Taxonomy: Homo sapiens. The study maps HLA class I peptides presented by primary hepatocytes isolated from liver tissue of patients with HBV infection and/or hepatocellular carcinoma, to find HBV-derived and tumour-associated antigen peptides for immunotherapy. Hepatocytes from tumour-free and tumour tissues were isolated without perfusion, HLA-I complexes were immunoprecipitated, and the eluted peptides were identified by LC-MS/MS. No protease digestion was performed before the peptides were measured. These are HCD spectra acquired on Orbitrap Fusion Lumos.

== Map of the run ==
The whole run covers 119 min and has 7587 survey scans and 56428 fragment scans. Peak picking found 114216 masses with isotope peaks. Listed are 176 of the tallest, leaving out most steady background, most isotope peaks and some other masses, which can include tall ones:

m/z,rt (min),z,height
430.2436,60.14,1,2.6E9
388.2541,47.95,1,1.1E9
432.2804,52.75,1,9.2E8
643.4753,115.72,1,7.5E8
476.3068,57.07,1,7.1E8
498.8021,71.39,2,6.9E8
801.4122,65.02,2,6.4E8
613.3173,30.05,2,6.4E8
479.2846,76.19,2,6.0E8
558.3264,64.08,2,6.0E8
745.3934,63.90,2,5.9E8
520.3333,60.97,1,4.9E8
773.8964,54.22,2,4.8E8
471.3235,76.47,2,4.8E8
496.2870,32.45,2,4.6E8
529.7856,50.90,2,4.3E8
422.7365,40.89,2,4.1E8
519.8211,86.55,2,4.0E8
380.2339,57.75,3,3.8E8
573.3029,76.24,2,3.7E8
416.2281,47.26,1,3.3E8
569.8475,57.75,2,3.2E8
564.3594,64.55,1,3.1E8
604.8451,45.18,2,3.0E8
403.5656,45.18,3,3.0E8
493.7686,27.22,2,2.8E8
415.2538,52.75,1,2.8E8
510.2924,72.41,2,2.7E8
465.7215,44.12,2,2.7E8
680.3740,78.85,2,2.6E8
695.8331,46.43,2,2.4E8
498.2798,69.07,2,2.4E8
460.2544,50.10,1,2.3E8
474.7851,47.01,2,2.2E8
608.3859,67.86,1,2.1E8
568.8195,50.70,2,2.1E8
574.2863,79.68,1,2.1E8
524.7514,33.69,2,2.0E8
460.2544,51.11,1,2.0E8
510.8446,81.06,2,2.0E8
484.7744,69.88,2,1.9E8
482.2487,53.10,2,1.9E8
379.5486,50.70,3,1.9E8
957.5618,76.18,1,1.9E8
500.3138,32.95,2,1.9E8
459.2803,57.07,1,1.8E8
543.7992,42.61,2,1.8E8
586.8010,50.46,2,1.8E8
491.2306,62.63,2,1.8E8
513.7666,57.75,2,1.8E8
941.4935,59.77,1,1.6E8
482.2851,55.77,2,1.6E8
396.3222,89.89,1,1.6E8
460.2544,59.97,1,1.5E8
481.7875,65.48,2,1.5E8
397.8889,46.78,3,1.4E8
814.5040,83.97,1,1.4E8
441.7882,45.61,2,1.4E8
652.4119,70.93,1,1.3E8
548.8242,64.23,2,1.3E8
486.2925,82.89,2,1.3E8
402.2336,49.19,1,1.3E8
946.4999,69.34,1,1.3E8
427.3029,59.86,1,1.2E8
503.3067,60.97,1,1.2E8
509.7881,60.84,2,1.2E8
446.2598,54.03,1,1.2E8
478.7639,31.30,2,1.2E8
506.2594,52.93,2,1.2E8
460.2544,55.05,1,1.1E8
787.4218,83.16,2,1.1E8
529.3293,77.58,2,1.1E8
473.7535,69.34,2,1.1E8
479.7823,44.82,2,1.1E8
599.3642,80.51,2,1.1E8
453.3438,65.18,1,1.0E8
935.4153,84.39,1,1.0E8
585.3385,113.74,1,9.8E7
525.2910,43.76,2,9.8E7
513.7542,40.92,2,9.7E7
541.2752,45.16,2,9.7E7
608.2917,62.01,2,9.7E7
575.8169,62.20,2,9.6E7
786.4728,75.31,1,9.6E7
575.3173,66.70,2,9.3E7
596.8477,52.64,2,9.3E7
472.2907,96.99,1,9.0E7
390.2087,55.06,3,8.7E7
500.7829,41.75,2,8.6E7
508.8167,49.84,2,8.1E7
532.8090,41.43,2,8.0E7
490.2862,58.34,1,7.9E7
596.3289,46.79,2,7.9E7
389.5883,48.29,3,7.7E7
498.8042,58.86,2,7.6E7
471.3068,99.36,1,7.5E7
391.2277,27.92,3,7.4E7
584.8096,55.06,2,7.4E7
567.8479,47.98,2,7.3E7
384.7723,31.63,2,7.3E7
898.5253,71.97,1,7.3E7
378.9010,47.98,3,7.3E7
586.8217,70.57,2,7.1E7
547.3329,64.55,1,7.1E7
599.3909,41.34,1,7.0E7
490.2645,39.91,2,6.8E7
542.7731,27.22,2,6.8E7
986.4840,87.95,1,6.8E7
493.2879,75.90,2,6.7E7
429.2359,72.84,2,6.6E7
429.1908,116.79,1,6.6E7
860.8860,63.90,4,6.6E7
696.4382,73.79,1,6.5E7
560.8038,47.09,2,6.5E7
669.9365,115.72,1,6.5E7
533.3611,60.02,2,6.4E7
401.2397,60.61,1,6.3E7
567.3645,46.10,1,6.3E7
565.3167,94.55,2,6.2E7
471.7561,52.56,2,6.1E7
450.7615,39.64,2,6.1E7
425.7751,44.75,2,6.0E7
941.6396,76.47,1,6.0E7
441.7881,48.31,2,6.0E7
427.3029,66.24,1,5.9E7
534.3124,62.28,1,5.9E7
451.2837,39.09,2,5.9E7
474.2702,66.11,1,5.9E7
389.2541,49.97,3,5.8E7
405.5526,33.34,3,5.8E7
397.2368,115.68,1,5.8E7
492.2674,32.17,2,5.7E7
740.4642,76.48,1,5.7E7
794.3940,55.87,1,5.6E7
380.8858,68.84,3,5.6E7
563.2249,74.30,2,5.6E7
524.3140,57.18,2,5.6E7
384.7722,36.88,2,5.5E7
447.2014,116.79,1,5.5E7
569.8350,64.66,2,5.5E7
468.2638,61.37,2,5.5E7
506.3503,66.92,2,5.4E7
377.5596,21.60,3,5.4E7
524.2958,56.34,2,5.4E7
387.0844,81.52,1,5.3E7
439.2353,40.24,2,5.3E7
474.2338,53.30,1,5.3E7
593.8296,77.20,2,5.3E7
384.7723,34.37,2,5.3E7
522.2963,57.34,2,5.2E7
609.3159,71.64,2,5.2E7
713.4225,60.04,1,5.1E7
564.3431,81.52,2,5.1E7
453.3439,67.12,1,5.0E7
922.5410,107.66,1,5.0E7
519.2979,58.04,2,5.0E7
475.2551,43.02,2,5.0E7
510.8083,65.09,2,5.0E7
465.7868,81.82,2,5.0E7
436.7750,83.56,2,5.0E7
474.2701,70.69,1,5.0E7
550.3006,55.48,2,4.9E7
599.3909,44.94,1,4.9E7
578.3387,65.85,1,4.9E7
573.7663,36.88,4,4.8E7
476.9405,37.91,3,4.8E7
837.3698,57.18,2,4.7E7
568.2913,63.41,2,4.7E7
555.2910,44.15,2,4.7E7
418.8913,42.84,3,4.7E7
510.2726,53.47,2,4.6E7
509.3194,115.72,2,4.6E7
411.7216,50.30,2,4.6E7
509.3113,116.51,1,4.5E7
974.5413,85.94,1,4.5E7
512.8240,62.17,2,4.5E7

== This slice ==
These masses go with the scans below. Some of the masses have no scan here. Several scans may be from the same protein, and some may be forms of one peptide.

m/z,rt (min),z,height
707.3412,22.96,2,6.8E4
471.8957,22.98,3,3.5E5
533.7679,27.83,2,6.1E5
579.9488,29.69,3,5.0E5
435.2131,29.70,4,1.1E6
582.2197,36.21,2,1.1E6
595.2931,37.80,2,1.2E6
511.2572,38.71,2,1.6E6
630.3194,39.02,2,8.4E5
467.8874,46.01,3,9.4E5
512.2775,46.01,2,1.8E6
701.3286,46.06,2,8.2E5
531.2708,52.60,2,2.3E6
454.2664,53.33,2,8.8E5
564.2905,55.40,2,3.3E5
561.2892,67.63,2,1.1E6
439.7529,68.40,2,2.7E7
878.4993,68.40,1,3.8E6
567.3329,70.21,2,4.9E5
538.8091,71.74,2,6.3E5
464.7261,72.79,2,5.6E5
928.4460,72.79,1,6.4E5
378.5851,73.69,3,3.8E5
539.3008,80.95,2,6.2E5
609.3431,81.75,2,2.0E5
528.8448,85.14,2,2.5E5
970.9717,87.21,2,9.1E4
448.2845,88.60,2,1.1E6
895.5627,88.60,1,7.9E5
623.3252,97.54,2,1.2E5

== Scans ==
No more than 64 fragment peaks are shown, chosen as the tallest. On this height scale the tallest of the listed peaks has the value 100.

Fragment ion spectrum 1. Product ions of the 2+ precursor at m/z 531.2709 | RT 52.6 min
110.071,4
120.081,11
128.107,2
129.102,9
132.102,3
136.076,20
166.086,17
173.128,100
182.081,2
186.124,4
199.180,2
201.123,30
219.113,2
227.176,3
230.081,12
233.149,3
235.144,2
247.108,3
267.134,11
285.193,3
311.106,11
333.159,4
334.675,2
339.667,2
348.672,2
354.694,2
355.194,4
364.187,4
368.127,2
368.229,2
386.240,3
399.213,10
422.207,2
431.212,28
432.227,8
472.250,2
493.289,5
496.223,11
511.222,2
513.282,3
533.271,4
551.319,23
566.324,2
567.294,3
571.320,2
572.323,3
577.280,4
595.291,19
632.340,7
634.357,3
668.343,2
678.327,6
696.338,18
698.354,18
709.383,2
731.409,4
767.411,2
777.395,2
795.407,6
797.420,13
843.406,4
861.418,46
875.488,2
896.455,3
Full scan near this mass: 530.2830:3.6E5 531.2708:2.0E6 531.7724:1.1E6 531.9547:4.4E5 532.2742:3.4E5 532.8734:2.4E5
Likeliest peptide: TVYM[Oxidation]GKVTF
Assignment confidence: 99%
Alternatives: nothing close
Protein: Dynactin subunit 1 (DCTN1, Q14203)
Matched peaks: 120.081: immonium F | 136.076: immonium Y | 166.086: y1 | 173.128: a2 | 186.124: int GK | 201.123: b2 | 267.134: y2 | 285.193: int GKV | 311.106: int YM[Oxidation] | 333.159: int M[Oxidation]GK | 339.667: b6-H2O^2 | 348.672: b6^2 | 364.187: b3 | 368.127: int YM[Oxidation]G | 386.240: int GKVT | 399.213: y7-CH4SO^2 | 422.207: y7-H2O^2 | 431.212: y7^2 | 432.227: int M[Oxidation]GKV | 496.223: int YM[Oxidation]GK | 511.222: b4 | 551.319: y5 | 632.340: b6-CH4SO | 634.357: y6-CH4SO | 668.343: a6 | 678.327: b6-H2O | 696.338: b6 | 698.354: y6 | 731.409: b7-CH4SO | 767.411: a7 | 777.395: b7-H2O | 795.407: b7 | 797.420: y7-CH4SO | 843.406: y7-H2O | 861.418: y7 | 896.455: b8

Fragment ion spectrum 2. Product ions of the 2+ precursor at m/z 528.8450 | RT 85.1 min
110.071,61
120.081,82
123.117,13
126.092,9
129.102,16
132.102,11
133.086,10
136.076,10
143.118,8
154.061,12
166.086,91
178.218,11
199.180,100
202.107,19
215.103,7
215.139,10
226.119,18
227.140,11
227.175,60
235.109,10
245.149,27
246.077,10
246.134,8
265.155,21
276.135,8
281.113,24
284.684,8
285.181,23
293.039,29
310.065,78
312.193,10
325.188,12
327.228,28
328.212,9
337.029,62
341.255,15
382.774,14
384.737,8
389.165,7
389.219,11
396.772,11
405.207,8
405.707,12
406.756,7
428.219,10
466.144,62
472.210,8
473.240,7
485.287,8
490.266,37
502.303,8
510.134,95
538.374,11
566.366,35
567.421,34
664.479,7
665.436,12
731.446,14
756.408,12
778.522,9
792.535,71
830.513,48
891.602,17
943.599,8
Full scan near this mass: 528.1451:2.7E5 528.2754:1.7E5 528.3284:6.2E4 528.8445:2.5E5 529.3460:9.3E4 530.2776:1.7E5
Likeliest peptide: LLVKLPQVF
Assignment confidence: 99%
Alternatives: nothing close
Protein: Mannose-P-dolichol utilization defect 1 protein (MPDU1, O75352)
Matched peaks: 120.081: immonium F | 166.086: y1 | 199.180: a2 | 227.175: b2 | 265.155: y2 | 325.188: int PQV | 341.255: int LVK | 396.772: b7^2 | 473.240: y4-NH3 | 490.266: y4 | 567.421: b5 | 664.479: b6 | 731.446: y6 | 792.535: b7 | 830.513: y7 | 891.602: b8 | 943.599: y8

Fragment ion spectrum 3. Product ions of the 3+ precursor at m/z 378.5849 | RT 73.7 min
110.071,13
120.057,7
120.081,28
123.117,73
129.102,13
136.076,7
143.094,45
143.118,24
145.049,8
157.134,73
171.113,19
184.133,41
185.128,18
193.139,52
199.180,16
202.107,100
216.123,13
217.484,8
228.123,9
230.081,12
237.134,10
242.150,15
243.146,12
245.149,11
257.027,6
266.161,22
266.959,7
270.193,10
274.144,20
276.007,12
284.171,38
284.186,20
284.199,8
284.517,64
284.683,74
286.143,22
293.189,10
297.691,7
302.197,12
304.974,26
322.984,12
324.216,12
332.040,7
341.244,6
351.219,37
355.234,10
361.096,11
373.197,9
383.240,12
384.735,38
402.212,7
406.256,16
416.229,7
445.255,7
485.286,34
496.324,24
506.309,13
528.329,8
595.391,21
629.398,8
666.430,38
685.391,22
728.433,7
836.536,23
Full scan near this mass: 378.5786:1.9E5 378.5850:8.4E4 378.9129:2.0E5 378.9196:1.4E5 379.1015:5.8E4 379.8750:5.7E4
Likeliest peptide: ALLGLAVLVHK
Assignment confidence: 99%
Alternatives: nothing close
Protein: Cadherin-related family member 5 (CDHR5, Q9HBB8)
Matched peaks: 110.071: immonium H | 129.102: y1-H2O | 157.134: a2 | 185.128: b2 | 266.161: y2-H2O | 284.171: y2 | 355.234: b4 | 383.240: y3 | 496.324: y4 | 595.391: y5 | 666.430: y6 | 836.536: y8

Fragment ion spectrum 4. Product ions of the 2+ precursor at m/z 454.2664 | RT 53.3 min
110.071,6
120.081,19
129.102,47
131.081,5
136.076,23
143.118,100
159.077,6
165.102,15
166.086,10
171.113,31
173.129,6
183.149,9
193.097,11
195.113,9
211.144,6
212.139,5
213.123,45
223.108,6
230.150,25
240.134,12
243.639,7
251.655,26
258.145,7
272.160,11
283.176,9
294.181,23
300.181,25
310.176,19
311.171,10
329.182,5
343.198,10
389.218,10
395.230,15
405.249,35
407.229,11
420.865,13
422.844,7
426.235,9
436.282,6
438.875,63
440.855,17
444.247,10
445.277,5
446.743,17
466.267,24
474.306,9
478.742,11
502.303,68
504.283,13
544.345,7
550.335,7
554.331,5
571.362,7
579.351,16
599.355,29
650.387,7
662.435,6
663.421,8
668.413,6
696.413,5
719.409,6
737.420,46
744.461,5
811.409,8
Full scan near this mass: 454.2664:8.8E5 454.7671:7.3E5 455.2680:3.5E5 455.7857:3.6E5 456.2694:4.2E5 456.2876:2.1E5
Likeliest peptide: AVSAIATKF
Assignment confidence: 99%
Alternatives: nothing close
Protein: Ketimine reductase mu-crystallin (CRYM, Q14894)
Matched peaks: 120.081: immonium F | 143.118: a2 | 166.086: y1 | 171.113: b2 | 230.150: a3 | 240.134: b3-H2O | 258.145: b3 | 272.160: int SAI | 294.181: y2 | 311.171: b4-H2O | 329.182: b4 | 343.198: int SAIA | 395.230: y3 | 466.267: y4 | 579.351: y5 | 650.387: y6 | 719.409: y7-H2O | 737.420: y7

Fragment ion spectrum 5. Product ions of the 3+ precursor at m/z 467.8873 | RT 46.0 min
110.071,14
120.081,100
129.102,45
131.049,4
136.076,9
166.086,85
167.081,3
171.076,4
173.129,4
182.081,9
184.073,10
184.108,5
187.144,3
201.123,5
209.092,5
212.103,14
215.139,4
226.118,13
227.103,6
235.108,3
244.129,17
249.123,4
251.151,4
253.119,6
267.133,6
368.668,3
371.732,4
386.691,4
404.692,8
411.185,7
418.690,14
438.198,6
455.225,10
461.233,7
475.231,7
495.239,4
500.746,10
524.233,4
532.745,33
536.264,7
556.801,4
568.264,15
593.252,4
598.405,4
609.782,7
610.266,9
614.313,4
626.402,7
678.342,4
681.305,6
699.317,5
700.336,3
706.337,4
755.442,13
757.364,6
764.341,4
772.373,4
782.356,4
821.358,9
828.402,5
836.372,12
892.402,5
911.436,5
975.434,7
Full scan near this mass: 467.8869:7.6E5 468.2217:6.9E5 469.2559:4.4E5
Likeliest peptide: KDPNPM[Oxidation]HIDATF
Assignment confidence: 99%
Alternatives: nothing close
Protein: Glycine amidinotransferase, mitochondrial (GATM, P50440)
Matched peaks: 110.071: immonium H | 120.081: immonium F | 166.086: y1 | 184.108: int PN-CO | 212.103: int PN | 226.118: b2-H2O | 227.103: b2-NH3 | 244.129: b2 | 249.123: y2-H2O | 251.151: int HI | 267.133: y2 | 418.690: b7^2 | 438.198: b4-NH3 | 455.225: b4 | 475.231: b8^2 | 495.239: int PM[Oxidation]HI | 524.233: b9-NH3^2 | 532.745: b9^2 | 568.264: b10^2 | 593.252: int PNPM[Oxidation]H | 609.782: b11-H2O^2 | 610.266: int PM[Oxidation]HID | 681.305: b6-H2O | 699.317: b6 | 706.337: int PNPM[Oxidation]HI | 772.373: b7-CH4SO | 836.372: b7

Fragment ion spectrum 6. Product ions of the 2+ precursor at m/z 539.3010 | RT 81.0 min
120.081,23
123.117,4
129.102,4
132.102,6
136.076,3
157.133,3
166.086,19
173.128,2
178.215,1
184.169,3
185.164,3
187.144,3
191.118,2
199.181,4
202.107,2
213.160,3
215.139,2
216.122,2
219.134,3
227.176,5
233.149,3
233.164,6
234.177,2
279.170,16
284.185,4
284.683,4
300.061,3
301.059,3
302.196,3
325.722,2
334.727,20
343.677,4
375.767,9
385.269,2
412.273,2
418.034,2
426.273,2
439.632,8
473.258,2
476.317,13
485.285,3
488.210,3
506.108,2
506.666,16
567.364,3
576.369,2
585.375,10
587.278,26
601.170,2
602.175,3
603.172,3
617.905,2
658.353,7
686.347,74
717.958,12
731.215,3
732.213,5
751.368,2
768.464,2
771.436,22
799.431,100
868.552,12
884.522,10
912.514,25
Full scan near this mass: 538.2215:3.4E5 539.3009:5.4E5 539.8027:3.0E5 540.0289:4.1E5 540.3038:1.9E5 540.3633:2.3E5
Likeliest peptide: RDSEVVLLF
Assignment confidence: 99%
Alternatives: nothing close
Protein: Thioredoxin domain-containing protein 11 (TXNDC11, Q6PKC3)
Matched peaks: 120.081: immonium F | 166.086: y1 | 185.164: int VL-CO | 199.181: int LL-CO | 213.160: int VL | 227.176: int LL | 279.170: y2 | 343.677: b6^2 | 488.210: b4 | 587.278: b5 | 658.353: a6 | 686.347: b6 | 771.436: a7 | 799.431: b7 | 884.522: a8 | 912.514: b8

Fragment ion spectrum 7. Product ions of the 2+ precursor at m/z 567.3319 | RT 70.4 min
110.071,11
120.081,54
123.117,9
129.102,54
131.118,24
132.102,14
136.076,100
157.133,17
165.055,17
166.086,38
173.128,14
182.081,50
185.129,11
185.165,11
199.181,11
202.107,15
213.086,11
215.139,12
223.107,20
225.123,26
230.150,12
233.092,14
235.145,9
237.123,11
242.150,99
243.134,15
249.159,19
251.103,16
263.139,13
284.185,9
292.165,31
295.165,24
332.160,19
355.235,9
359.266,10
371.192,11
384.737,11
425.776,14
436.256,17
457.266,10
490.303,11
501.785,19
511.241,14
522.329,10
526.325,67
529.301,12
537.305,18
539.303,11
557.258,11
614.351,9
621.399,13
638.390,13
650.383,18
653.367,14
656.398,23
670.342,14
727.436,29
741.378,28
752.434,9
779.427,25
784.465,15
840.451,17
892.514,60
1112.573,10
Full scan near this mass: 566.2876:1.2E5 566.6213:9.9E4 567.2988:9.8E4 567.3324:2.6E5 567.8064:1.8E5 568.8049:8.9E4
Likeliest peptide: IQIELTKAAF
Assignment confidence: 99%
Alternatives: nothing close
Protein: WD repeat-containing protein 75 (WDR75, Q8IWA0)
Matched peaks: 120.081: immonium F | 166.086: y1 | 225.123: b2-NH3 | 237.123: y2 | 242.150: b2 | 355.235: b3 | 371.192: int QIE | 436.256: y4 | 457.266: int IELT | 501.785: y9-H2O^2 | 537.305: y5 | 650.383: y6 | 779.427: y7 | 892.514: y8

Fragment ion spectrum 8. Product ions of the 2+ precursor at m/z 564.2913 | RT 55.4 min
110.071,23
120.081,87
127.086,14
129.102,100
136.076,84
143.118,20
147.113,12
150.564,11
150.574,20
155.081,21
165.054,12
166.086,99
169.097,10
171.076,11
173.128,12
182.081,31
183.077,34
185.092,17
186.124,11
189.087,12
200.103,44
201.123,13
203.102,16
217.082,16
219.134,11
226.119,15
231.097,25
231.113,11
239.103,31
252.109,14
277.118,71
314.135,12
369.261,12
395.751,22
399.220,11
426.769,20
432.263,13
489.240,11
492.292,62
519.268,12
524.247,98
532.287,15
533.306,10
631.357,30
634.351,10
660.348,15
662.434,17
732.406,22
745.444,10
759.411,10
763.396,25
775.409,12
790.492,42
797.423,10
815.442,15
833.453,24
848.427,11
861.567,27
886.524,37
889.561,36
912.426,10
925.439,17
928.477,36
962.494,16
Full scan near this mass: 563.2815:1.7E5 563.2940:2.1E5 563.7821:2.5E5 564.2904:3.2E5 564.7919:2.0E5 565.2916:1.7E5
Likeliest peptide: AQGKFVTTEF
Assignment confidence: 99%
Alternatives: nothing close
Protein: Glycine amidinotransferase, mitochondrial (GATM, P50440)
Matched peaks: 120.081: immonium F | 166.086: y1 | 183.077: b2-NH3 | 200.103: b2 | 277.118: y2-H2O | 432.263: int GKFV | 532.287: b5 | 631.357: b6 | 732.406: b7 | 815.442: b8-H2O | 833.453: b8 | 928.477: y8 | 962.494: b9

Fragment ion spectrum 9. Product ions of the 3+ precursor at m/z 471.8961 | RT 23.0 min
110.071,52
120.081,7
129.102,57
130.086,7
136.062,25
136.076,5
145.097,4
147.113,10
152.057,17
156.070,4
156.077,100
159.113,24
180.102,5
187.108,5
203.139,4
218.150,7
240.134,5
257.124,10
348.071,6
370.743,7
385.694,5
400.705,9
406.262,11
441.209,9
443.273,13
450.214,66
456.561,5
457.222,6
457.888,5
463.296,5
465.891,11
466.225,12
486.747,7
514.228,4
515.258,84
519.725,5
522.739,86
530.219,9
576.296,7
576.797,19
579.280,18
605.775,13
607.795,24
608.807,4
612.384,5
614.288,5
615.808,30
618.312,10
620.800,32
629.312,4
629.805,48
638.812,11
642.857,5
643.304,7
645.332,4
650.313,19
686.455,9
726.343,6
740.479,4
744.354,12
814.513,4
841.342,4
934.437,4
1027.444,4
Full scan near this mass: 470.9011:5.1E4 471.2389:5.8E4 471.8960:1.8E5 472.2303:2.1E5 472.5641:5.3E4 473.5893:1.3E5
Likeliest peptide: SVGRDEREDITH
Assignment confidence: 99%
Alternatives: nothing close
Protein: Protein-glutamine gamma-glutamyltransferase 2 (TGM2, P21980)
Matched peaks: 110.071: immonium H | 156.077: y1 | 159.113: a2 | 187.108: b2 | 257.124: y2 | 385.694: y6^2 | 400.705: b7^2 | 441.209: y7-H2O^2 | 450.214: y7^2 | 465.891: parent-H2O^3 | 466.225: parent-NH3^3 | 514.228: b9-NH3^2 | 515.258: b5 | 522.739: b9^2 | 530.219: int DERE | 579.280: b10^2 | 605.775: y10-NH3^2 | 620.800: b11-H2O^2 | 629.805: b11^2 | 1027.444: b9-NH3

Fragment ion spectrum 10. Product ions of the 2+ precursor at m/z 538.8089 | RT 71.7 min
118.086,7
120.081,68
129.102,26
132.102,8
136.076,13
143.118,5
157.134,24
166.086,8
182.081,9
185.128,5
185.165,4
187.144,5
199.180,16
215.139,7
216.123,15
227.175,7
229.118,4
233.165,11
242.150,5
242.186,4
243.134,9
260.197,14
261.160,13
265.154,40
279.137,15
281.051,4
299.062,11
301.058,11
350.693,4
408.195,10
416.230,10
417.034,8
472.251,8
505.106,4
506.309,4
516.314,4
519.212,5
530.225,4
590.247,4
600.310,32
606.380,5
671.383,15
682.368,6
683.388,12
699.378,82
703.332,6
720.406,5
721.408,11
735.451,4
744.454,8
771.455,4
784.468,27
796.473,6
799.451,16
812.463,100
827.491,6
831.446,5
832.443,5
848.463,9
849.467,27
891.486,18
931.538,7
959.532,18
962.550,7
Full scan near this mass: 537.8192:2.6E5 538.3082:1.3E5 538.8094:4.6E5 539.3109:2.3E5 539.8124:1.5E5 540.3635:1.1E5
Likeliest peptide: RLSDQVLFV
Assignment confidence: 98%
Alternatives: nothing close
Protein: Thioredoxin domain-containing protein 11 (TXNDC11, Q6PKC3)
Matched peaks: 118.086: y1 | 120.081: immonium F | 233.165: int LF-CO | 261.160: int LF | 265.154: y2 | 472.251: b4 | 600.310: b5 | 671.383: a6 | 699.378: b6 | 784.468: a7 | 812.463: b7 | 931.538: a8 | 959.532: b8
Likely interfering peptide: ALM[Oxidation]EEILKL, charge 2, m/z 538.31; its peaks: 132.102: y1 | 185.128: b2 | 260.197: y2 | 590.247: b5 | 703.332: b6 | 744.454: y6 | 891.486: y7

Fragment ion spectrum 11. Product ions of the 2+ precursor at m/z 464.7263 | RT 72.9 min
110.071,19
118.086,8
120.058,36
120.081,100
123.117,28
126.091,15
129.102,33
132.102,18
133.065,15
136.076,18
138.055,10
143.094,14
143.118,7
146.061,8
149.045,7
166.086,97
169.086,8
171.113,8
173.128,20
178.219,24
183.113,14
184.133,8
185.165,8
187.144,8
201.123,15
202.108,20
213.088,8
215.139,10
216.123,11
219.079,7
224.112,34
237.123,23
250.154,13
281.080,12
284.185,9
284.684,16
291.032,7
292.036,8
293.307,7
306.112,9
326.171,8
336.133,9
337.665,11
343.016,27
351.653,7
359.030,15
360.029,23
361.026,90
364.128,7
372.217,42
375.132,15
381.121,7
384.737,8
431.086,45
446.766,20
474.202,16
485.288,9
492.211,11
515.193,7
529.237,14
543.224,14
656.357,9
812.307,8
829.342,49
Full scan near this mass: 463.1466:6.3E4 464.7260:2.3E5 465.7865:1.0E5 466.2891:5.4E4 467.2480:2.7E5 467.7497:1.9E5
Likeliest peptide: AM[Oxidation]SSVLSAF
Assignment confidence: 99%
Alternatives: nothing close
Protein: Small leucine-rich protein 1 (SMLR1, H3BR10)
Matched peaks: 120.081: immonium F | 166.086: y1 | 219.079: b2 | 237.123: y2 | 306.112: b3 | 375.132: b4-H2O | 474.202: b5-H2O | 492.211: b5

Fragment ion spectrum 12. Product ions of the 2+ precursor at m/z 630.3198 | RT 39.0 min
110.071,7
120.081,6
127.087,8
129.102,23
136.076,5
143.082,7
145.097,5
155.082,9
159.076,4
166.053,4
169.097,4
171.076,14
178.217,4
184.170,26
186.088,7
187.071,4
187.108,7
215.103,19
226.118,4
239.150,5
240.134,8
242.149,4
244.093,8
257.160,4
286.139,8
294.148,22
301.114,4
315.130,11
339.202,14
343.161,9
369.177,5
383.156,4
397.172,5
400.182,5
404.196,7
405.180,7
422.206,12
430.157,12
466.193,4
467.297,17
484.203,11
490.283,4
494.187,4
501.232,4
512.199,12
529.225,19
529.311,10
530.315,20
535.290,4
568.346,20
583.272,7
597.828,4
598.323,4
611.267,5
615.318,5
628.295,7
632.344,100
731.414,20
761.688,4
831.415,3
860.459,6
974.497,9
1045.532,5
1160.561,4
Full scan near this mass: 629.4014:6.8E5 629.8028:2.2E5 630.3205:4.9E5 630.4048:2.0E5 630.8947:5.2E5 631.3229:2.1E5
Likeliest peptide: VDANEVPIQKM[Oxidation]
Assignment confidence: 99%
Alternatives: nothing close
Protein: Glycine amidinotransferase, mitochondrial (GATM, P50440)
Matched peaks: 159.076: int DA-CO | 166.053: y1 | 186.088: int AN | 187.071: int DA | 187.108: a2 | 215.103: b2 | 242.149: int IQ | 244.093: int NE | 257.160: int QK | 286.139: b3 | 294.148: y2 | 301.114: int DAN | 315.130: int ANE | 339.202: int PIQ | 343.161: int NEV | 383.156: b4-NH3 | 400.182: b4 | 404.196: y3-H2O | 405.180: y3-NH3 | 422.206: y3 | 430.157: int DANE | 467.297: int PIQK | 501.232: a5 | 512.199: b5-NH3 | 529.225: b5 | 535.290: y4 | 568.346: y5-CH4SO | 598.323: parent-CH4SO^2 | 611.267: b6-NH3 | 615.318: y5-NH3 | 628.295: b6 | 632.344: y5 | 731.414: y6 | 860.459: y7 | 974.497: y8 | 1045.532: y9 | 1160.561: y10

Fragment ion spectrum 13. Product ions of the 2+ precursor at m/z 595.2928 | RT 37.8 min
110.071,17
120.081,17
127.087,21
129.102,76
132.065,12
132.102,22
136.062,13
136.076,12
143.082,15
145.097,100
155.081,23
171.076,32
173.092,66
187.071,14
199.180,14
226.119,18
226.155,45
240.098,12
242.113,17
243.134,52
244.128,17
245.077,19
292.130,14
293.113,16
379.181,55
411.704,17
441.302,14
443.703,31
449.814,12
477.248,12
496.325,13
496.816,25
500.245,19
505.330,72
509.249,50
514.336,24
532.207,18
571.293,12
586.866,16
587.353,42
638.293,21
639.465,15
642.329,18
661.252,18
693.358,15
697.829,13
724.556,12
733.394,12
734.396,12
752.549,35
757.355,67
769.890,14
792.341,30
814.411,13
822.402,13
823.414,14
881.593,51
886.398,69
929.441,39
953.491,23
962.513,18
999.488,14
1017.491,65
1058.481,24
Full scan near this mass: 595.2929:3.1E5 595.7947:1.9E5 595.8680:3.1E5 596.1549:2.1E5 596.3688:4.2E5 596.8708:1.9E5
Likeliest peptide: TAPKPTM[Oxidation]ADEL
Assignment confidence: 99%
Alternatives: nothing close
Protein: Glycine amidinotransferase, mitochondrial (GATM, P50440)
Matched peaks: 132.102: y1 | 145.097: a2 | 155.081: b2-H2O | 173.092: b2 | 243.134: y2-H2O | 477.248: y9-CH4SO^2 | 500.245: y9-H2O^2 | 509.249: y9^2 | 532.207: int PTM[Oxidation]AD | 571.293: int PKPTM[Oxidation] | 642.329: int PKPTM[Oxidation]A | 661.252: int PTM[Oxidation]ADE | 792.341: y7 | 814.411: b8 | 929.441: b9 | 953.491: y9-CH4SO | 999.488: y9-H2O | 1017.491: y9 | 1058.481: b10

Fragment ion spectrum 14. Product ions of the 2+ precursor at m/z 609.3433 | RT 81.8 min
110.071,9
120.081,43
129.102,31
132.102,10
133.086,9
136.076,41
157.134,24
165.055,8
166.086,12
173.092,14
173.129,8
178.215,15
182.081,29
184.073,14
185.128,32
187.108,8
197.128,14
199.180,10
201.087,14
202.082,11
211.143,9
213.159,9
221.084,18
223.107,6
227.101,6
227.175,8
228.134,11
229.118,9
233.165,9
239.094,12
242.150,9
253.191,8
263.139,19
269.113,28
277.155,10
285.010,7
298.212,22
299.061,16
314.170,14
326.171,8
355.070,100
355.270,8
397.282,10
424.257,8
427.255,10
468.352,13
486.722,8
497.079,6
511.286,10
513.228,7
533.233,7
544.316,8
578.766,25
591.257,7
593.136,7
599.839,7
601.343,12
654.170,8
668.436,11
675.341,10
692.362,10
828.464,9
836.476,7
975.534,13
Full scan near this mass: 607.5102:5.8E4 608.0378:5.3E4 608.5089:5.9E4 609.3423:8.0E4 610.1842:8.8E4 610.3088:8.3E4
Likeliest peptide: ALLVEPVINSY
Assignment confidence: 95%
Alternatives: nothing close
Protein: Protein-glutamine gamma-glutamyltransferase 2 (TGM2, P21980)
Matched peaks: 136.076: immonium Y | 157.134: a2 | 182.081: y1 | 185.128: b2 | 269.113: y2 | 298.212: b3 | 326.171: int VEP | 397.282: b4 | 424.257: int PVIN | 511.286: int PVINS | 675.341: y6-NH3 | 692.362: y6

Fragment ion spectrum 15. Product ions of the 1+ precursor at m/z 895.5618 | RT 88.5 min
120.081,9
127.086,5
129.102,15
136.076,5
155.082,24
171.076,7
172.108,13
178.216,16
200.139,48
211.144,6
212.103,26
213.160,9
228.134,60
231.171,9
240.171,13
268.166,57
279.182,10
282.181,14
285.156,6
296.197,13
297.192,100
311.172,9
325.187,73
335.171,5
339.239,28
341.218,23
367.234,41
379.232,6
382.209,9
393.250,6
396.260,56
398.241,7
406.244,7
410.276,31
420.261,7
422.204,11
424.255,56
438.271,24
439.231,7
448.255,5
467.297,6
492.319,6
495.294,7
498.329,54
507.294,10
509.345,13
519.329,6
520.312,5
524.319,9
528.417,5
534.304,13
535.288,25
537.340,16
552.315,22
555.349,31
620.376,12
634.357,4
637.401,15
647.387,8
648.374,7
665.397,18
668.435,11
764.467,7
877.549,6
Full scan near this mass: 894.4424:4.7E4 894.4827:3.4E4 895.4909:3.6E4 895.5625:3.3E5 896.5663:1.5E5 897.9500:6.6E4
Likeliest peptide: NIIGPGIVL
Assignment confidence: 99%
Alternatives: nothing close
Protein: Glycine amidinotransferase, mitochondrial (GATM, P50440)
Matched peaks: 200.139: a2 | 212.103: int GPG | 213.160: y2-H2O | 228.134: b2 | 231.171: y2 | 268.166: int IGP | 325.187: int IGPG | 341.218: b3 | 367.234: int PGIV | 398.241: b4 | 467.297: a5 | 495.294: b5 | 498.329: y5 | 524.319: a6 | 534.304: b6-H2O | 535.288: b6-NH3 | 552.315: b6 | 555.349: y6 | 637.401: a7 | 647.387: b7-H2O | 648.374: b7-NH3 | 665.397: b7 | 668.435: y7 | 764.467: b8 | 877.549: parent-H2O

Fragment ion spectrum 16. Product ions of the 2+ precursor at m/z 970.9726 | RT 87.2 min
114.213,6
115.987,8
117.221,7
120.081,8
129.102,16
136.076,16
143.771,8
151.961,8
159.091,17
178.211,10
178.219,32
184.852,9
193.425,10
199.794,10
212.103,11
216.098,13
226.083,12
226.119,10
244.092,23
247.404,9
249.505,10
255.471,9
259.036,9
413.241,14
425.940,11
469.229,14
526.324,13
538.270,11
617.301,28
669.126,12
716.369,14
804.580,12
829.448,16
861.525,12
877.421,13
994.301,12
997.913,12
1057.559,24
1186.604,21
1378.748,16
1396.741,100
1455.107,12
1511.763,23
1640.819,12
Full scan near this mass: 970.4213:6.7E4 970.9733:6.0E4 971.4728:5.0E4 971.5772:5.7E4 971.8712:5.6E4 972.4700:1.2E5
Likeliest peptide: NEWDPLEEVIVGRAENA
Assignment confidence: 99%
Alternatives: nothing close
Protein: Glycine amidinotransferase, mitochondrial (GATM, P50440)
Matched peaks: 159.091: immonium W | 216.098: a2 | 226.083: b2-H2O | 244.092: b2 | 469.229: int PLEE | 617.301: y6 | 716.369: y7 | 829.448: y8 | 1057.559: y10 | 1186.604: y11 | 1378.748: y13-H2O | 1396.741: y13 | 1511.763: y14

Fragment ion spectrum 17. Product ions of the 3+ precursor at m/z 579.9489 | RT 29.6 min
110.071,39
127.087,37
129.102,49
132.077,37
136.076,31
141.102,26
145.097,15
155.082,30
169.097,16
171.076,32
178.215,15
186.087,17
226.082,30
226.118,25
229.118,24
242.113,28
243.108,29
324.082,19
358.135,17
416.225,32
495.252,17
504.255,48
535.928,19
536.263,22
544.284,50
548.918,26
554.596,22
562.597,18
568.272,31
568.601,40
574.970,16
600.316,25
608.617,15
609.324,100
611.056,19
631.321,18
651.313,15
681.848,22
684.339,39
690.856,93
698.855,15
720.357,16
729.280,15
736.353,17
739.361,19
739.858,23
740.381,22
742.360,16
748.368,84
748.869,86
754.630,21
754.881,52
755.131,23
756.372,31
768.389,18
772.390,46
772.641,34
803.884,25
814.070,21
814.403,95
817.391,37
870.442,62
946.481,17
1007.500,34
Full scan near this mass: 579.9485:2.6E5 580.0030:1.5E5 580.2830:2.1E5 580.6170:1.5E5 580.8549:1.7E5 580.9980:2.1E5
Likeliest peptide: NQDYPIHSVEDRHK
Assignment confidence: 90%
Alternatives: nothing close
Protein: Glycine amidinotransferase, mitochondrial (GATM, P50440)
Matched peaks: 110.071: immonium H | 129.102: y1-H2O | 136.076: immonium Y | 226.082: b2-NH3 | 243.108: b2 | 358.135: b3 | 495.252: y8-H2O^2 | 504.255: y8^2 | 600.316: y10-H2O^2 | 609.324: y10^2 | 681.848: y11-H2O^2 | 684.339: y5 | 690.856: y11^2 | 739.361: y12-H2O^2 | 739.858: y12-NH3^2 | 748.368: y12^2 | 748.869: y12^2 M+1 | 803.884: y13-NH3^2 | 870.442: y7 | 1007.500: y8

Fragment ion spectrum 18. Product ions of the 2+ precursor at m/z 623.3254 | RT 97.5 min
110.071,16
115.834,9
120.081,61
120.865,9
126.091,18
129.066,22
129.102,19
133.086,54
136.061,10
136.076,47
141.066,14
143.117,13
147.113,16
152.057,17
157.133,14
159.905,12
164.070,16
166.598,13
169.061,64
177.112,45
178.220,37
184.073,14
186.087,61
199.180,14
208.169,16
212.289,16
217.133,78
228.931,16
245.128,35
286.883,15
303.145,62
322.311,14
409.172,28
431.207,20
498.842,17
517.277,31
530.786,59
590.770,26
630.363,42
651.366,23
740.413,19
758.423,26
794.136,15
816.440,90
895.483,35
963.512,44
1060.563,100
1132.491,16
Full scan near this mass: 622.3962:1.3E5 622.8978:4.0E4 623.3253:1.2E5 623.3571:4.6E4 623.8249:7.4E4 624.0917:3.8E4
Likeliest peptide: GQPFWLTLHF
Assignment confidence: 99%
Alternatives: nothing close
Protein: Protein-glutamine gamma-glutamyltransferase 2 (TGM2, P21980)
Matched peaks: 110.071: immonium H | 120.081: immonium F | 169.061: b2-NH3 | 186.087: b2 | 217.133: int PF-CO | 245.128: int PF | 303.145: y2 | 431.207: int PFW | 517.277: y4 | 530.786: y8^2 | 630.363: y5 | 758.423: int PFWLTL | 816.440: y6 | 963.512: y7 | 1060.563: y8

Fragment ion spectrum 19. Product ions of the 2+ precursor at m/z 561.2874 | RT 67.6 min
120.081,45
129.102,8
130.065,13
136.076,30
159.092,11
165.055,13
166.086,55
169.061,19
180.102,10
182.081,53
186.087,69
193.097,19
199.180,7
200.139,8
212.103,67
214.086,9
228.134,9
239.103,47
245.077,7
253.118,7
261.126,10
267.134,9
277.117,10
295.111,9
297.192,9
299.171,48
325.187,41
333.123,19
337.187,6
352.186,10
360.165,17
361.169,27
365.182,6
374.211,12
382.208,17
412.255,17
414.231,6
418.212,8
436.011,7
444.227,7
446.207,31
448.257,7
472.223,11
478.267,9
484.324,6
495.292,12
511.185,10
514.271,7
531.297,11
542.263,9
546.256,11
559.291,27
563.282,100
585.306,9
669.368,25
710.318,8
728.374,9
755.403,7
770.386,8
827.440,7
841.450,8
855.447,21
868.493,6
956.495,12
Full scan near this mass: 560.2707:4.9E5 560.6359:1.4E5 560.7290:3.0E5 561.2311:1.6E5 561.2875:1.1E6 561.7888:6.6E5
Likeliest peptide: GQILM[Oxidation]PNIGY
Assignment confidence: 99%
Alternatives: nothing close
Protein: Large ribosomal subunit protein eL32 (RPL32, P62910)
Matched peaks: 136.076: immonium Y | 169.061: b2-NH3 | 182.081: y1 | 186.087: b2 | 239.103: y2 | 299.171: b3 | 325.187: int PNI | 352.186: y3 | 374.211: int ILM[Oxidation] | 382.208: int PNIG | 412.255: b4 | 472.223: int LM[Oxidation]PN | 495.292: b5-CH4SO | 531.297: a5 | 542.263: b5-NH3 | 546.256: y5-NH3 | 559.291: b5 | 563.282: y5 | 710.318: y6 | 770.386: b7

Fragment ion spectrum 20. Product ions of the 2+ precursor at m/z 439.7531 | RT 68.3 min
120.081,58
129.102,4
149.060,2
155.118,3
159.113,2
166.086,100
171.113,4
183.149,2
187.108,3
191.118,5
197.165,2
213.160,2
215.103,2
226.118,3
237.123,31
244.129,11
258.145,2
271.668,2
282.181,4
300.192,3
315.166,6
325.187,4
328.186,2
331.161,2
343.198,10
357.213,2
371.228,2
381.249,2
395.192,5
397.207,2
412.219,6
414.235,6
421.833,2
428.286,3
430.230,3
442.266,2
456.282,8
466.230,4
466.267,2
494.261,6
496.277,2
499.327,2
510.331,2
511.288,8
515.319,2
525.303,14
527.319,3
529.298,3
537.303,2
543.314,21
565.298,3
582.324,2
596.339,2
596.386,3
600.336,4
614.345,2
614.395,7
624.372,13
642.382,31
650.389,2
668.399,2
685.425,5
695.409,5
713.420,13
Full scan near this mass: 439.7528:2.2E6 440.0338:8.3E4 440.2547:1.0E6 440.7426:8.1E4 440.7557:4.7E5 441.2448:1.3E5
Likeliest peptide: KDVLSVAF
Assignment confidence: 99%
Alternatives: nothing close
Protein: Small ribosomal subunit protein RACK1 (RACK1, P63244)
Matched peaks: 120.081: immonium F | 159.113: int SV-CO | 166.086: y1 | 171.113: int VA | 187.108: int SV | 213.160: int VL | 215.103: int DV | 226.118: b2-H2O | 237.123: y2 | 244.129: b2 | 258.145: int SVA | 282.181: int VLS-H2O | 300.192: int VLS | 325.187: b3-H2O | 328.186: int DVL | 343.198: b3 | 357.213: b7^2 | 371.228: int LSVA | 428.286: a4 | 456.282: b4 | 515.319: a5 | 525.303: b5-H2O | 543.314: b5 | 624.372: b6-H2O | 642.382: b6 | 685.425: a7 | 695.409: b7-H2O | 713.420: b7

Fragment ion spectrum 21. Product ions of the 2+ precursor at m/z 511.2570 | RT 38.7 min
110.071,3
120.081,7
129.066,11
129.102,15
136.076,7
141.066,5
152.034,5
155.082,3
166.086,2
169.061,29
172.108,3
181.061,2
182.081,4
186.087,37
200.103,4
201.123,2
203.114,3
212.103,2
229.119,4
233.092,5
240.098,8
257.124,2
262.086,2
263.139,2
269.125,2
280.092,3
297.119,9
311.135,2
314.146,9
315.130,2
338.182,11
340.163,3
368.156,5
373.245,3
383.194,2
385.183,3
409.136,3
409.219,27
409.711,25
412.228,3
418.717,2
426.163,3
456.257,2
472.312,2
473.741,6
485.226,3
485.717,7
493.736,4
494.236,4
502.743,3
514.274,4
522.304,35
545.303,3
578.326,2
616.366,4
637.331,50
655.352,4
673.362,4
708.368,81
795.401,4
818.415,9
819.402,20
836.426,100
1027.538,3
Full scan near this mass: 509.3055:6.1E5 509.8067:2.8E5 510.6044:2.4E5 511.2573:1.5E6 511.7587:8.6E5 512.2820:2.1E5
Likeliest peptide: GQQADLARY
Assignment confidence: 99%
Alternatives: nothing close
Protein: Cadherin-related family member 5 (CDHR5, Q9HBB8)
Matched peaks: 136.076: immonium Y | 169.061: b2-NH3 | 172.108: int QA-CO | 182.081: y1 | 186.087: b2 | 200.103: int QA | 201.123: int DL-CO | 229.119: int DL | 257.124: int QQ | 297.119: b3-NH3 | 314.146: b3 | 315.130: int QAD | 338.182: y2 | 368.156: b4-NH3 | 385.183: b4 | 409.219: y3 | 409.711: y7-H2O^2 | 418.717: y7^2 | 456.257: int DLAR | 473.741: y8-H2O^2 | 502.743: parent-NH3^2 | 522.304: y4 | 637.331: y5 | 708.368: y6 | 818.415: y7-H2O | 819.402: y7-NH3 | 836.426: y7

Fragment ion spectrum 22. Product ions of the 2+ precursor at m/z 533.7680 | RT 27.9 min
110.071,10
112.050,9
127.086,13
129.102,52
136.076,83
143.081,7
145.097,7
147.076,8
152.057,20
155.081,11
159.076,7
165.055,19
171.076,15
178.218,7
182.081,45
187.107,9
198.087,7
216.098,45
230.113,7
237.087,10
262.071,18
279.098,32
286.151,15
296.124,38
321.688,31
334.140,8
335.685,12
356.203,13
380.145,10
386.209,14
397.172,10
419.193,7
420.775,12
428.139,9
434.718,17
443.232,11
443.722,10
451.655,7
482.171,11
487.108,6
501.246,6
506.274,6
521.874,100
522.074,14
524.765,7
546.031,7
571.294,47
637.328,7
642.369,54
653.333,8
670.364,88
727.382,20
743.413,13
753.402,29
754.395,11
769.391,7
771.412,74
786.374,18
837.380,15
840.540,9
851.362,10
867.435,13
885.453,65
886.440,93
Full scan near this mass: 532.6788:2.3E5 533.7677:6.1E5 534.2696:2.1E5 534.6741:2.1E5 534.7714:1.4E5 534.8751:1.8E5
Likeliest peptide: AQRSQVTNY
Assignment confidence: 99%
Alternatives: nothing close
Protein: Glycine amidinotransferase, mitochondrial (GATM, P50440)
Matched peaks: 136.076: immonium Y | 182.081: y1 | 198.087: int SQ-H2O | 216.098: int SQ | 279.098: y2-NH3 | 286.151: b5^2 | 296.124: y2 | 335.685: b6^2 | 356.203: b3 | 380.145: y3-NH3 | 386.209: b7^2 | 397.172: y3 | 434.718: b8-NH3^2 | 443.232: b4 | 524.765: parent-H2O^2 | 571.294: b5 | 642.369: a6 | 653.333: b6-NH3 | 670.364: b6 | 743.413: a7 | 753.402: b7-H2O | 771.412: b7 | 867.435: y7 | 885.453: b8

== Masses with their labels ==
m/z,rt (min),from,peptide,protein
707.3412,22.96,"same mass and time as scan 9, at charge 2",SVGRDEREDITH,TGM2
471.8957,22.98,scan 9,SVGRDEREDITH,TGM2
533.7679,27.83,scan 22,AQRSQVTNY,GATM
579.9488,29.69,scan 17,NQDYPIHSVEDRHK,GATM
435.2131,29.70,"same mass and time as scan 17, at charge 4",NQDYPIHSVEDRHK,GATM
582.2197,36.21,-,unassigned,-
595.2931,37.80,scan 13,TAPKPTM[Oxidation]ADEL,GATM
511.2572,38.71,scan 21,GQQADLARY,CDHR5
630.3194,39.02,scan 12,VDANEVPIQKM[Oxidation],GATM
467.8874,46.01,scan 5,KDPNPM[Oxidation]HIDATF,GATM
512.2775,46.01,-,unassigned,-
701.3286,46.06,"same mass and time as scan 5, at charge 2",KDPNPM[Oxidation]HIDATF,GATM
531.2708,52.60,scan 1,TVYM[Oxidation]GKVTF,DCTN1
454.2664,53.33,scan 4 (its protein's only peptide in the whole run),AVSAIATKF,CRYM (rests on one peptide)
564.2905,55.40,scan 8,AQGKFVTTEF,GATM
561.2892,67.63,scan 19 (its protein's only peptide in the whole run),GQILM[Oxidation]PNIGY,RPL32 (rests on one peptide)
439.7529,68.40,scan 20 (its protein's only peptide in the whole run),KDVLSVAF,RACK1 (rests on one peptide)
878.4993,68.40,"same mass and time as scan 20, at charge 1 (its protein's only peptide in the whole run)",KDVLSVAF,RACK1 (rests on one peptide)
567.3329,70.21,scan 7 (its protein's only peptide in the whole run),IQIELTKAAF,WDR75 (rests on one peptide)
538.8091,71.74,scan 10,RLSDQVLFV,TXNDC11
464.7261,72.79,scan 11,AM[Oxidation]SSVLSAF,SMLR1
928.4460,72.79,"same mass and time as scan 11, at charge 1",AM[Oxidation]SSVLSAF,SMLR1
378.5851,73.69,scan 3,ALLGLAVLVHK,CDHR5
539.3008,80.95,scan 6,RDSEVVLLF,TXNDC11
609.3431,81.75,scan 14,ALLVEPVINSY,TGM2
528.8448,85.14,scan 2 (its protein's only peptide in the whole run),LLVKLPQVF,MPDU1 (rests on one peptide)
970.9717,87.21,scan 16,NEWDPLEEVIVGRAENA,GATM
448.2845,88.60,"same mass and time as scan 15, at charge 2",NIIGPGIVL,GATM
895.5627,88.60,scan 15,NIIGPGIVL,GATM
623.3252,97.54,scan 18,GQPFWLTLHF,TGM2

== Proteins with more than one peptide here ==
- Scans 3 and 21: 2 peptides of Cadherin-related family member 5 (CDHR5, Q9HBB8). These scans cover residues 327-335 and 682-692 of its 845 residues.
- Scans 5, 8, 12, 13, 15, 16, 17 and 22: 8 peptides of Glycine amidinotransferase, mitochondrial (GATM, P50440). These scans cover residues 70-86, 212-222, 224-237, 240-249, 267-275, 297-317 and 372-382 of its 423 residues.
- Scans 6 and 10: 2 peptides of Thioredoxin domain-containing protein 11 (TXNDC11, Q6PKC3). These scans cover residues 123-131 and 153-161 of its 985 residues.
- Scans 9, 14 and 18: 3 peptides of Protein-glutamine gamma-glutamyltransferase 2 (TGM2, P21980). These scans cover residues 36-45, 430-441 and 565-575 of its 687 residues.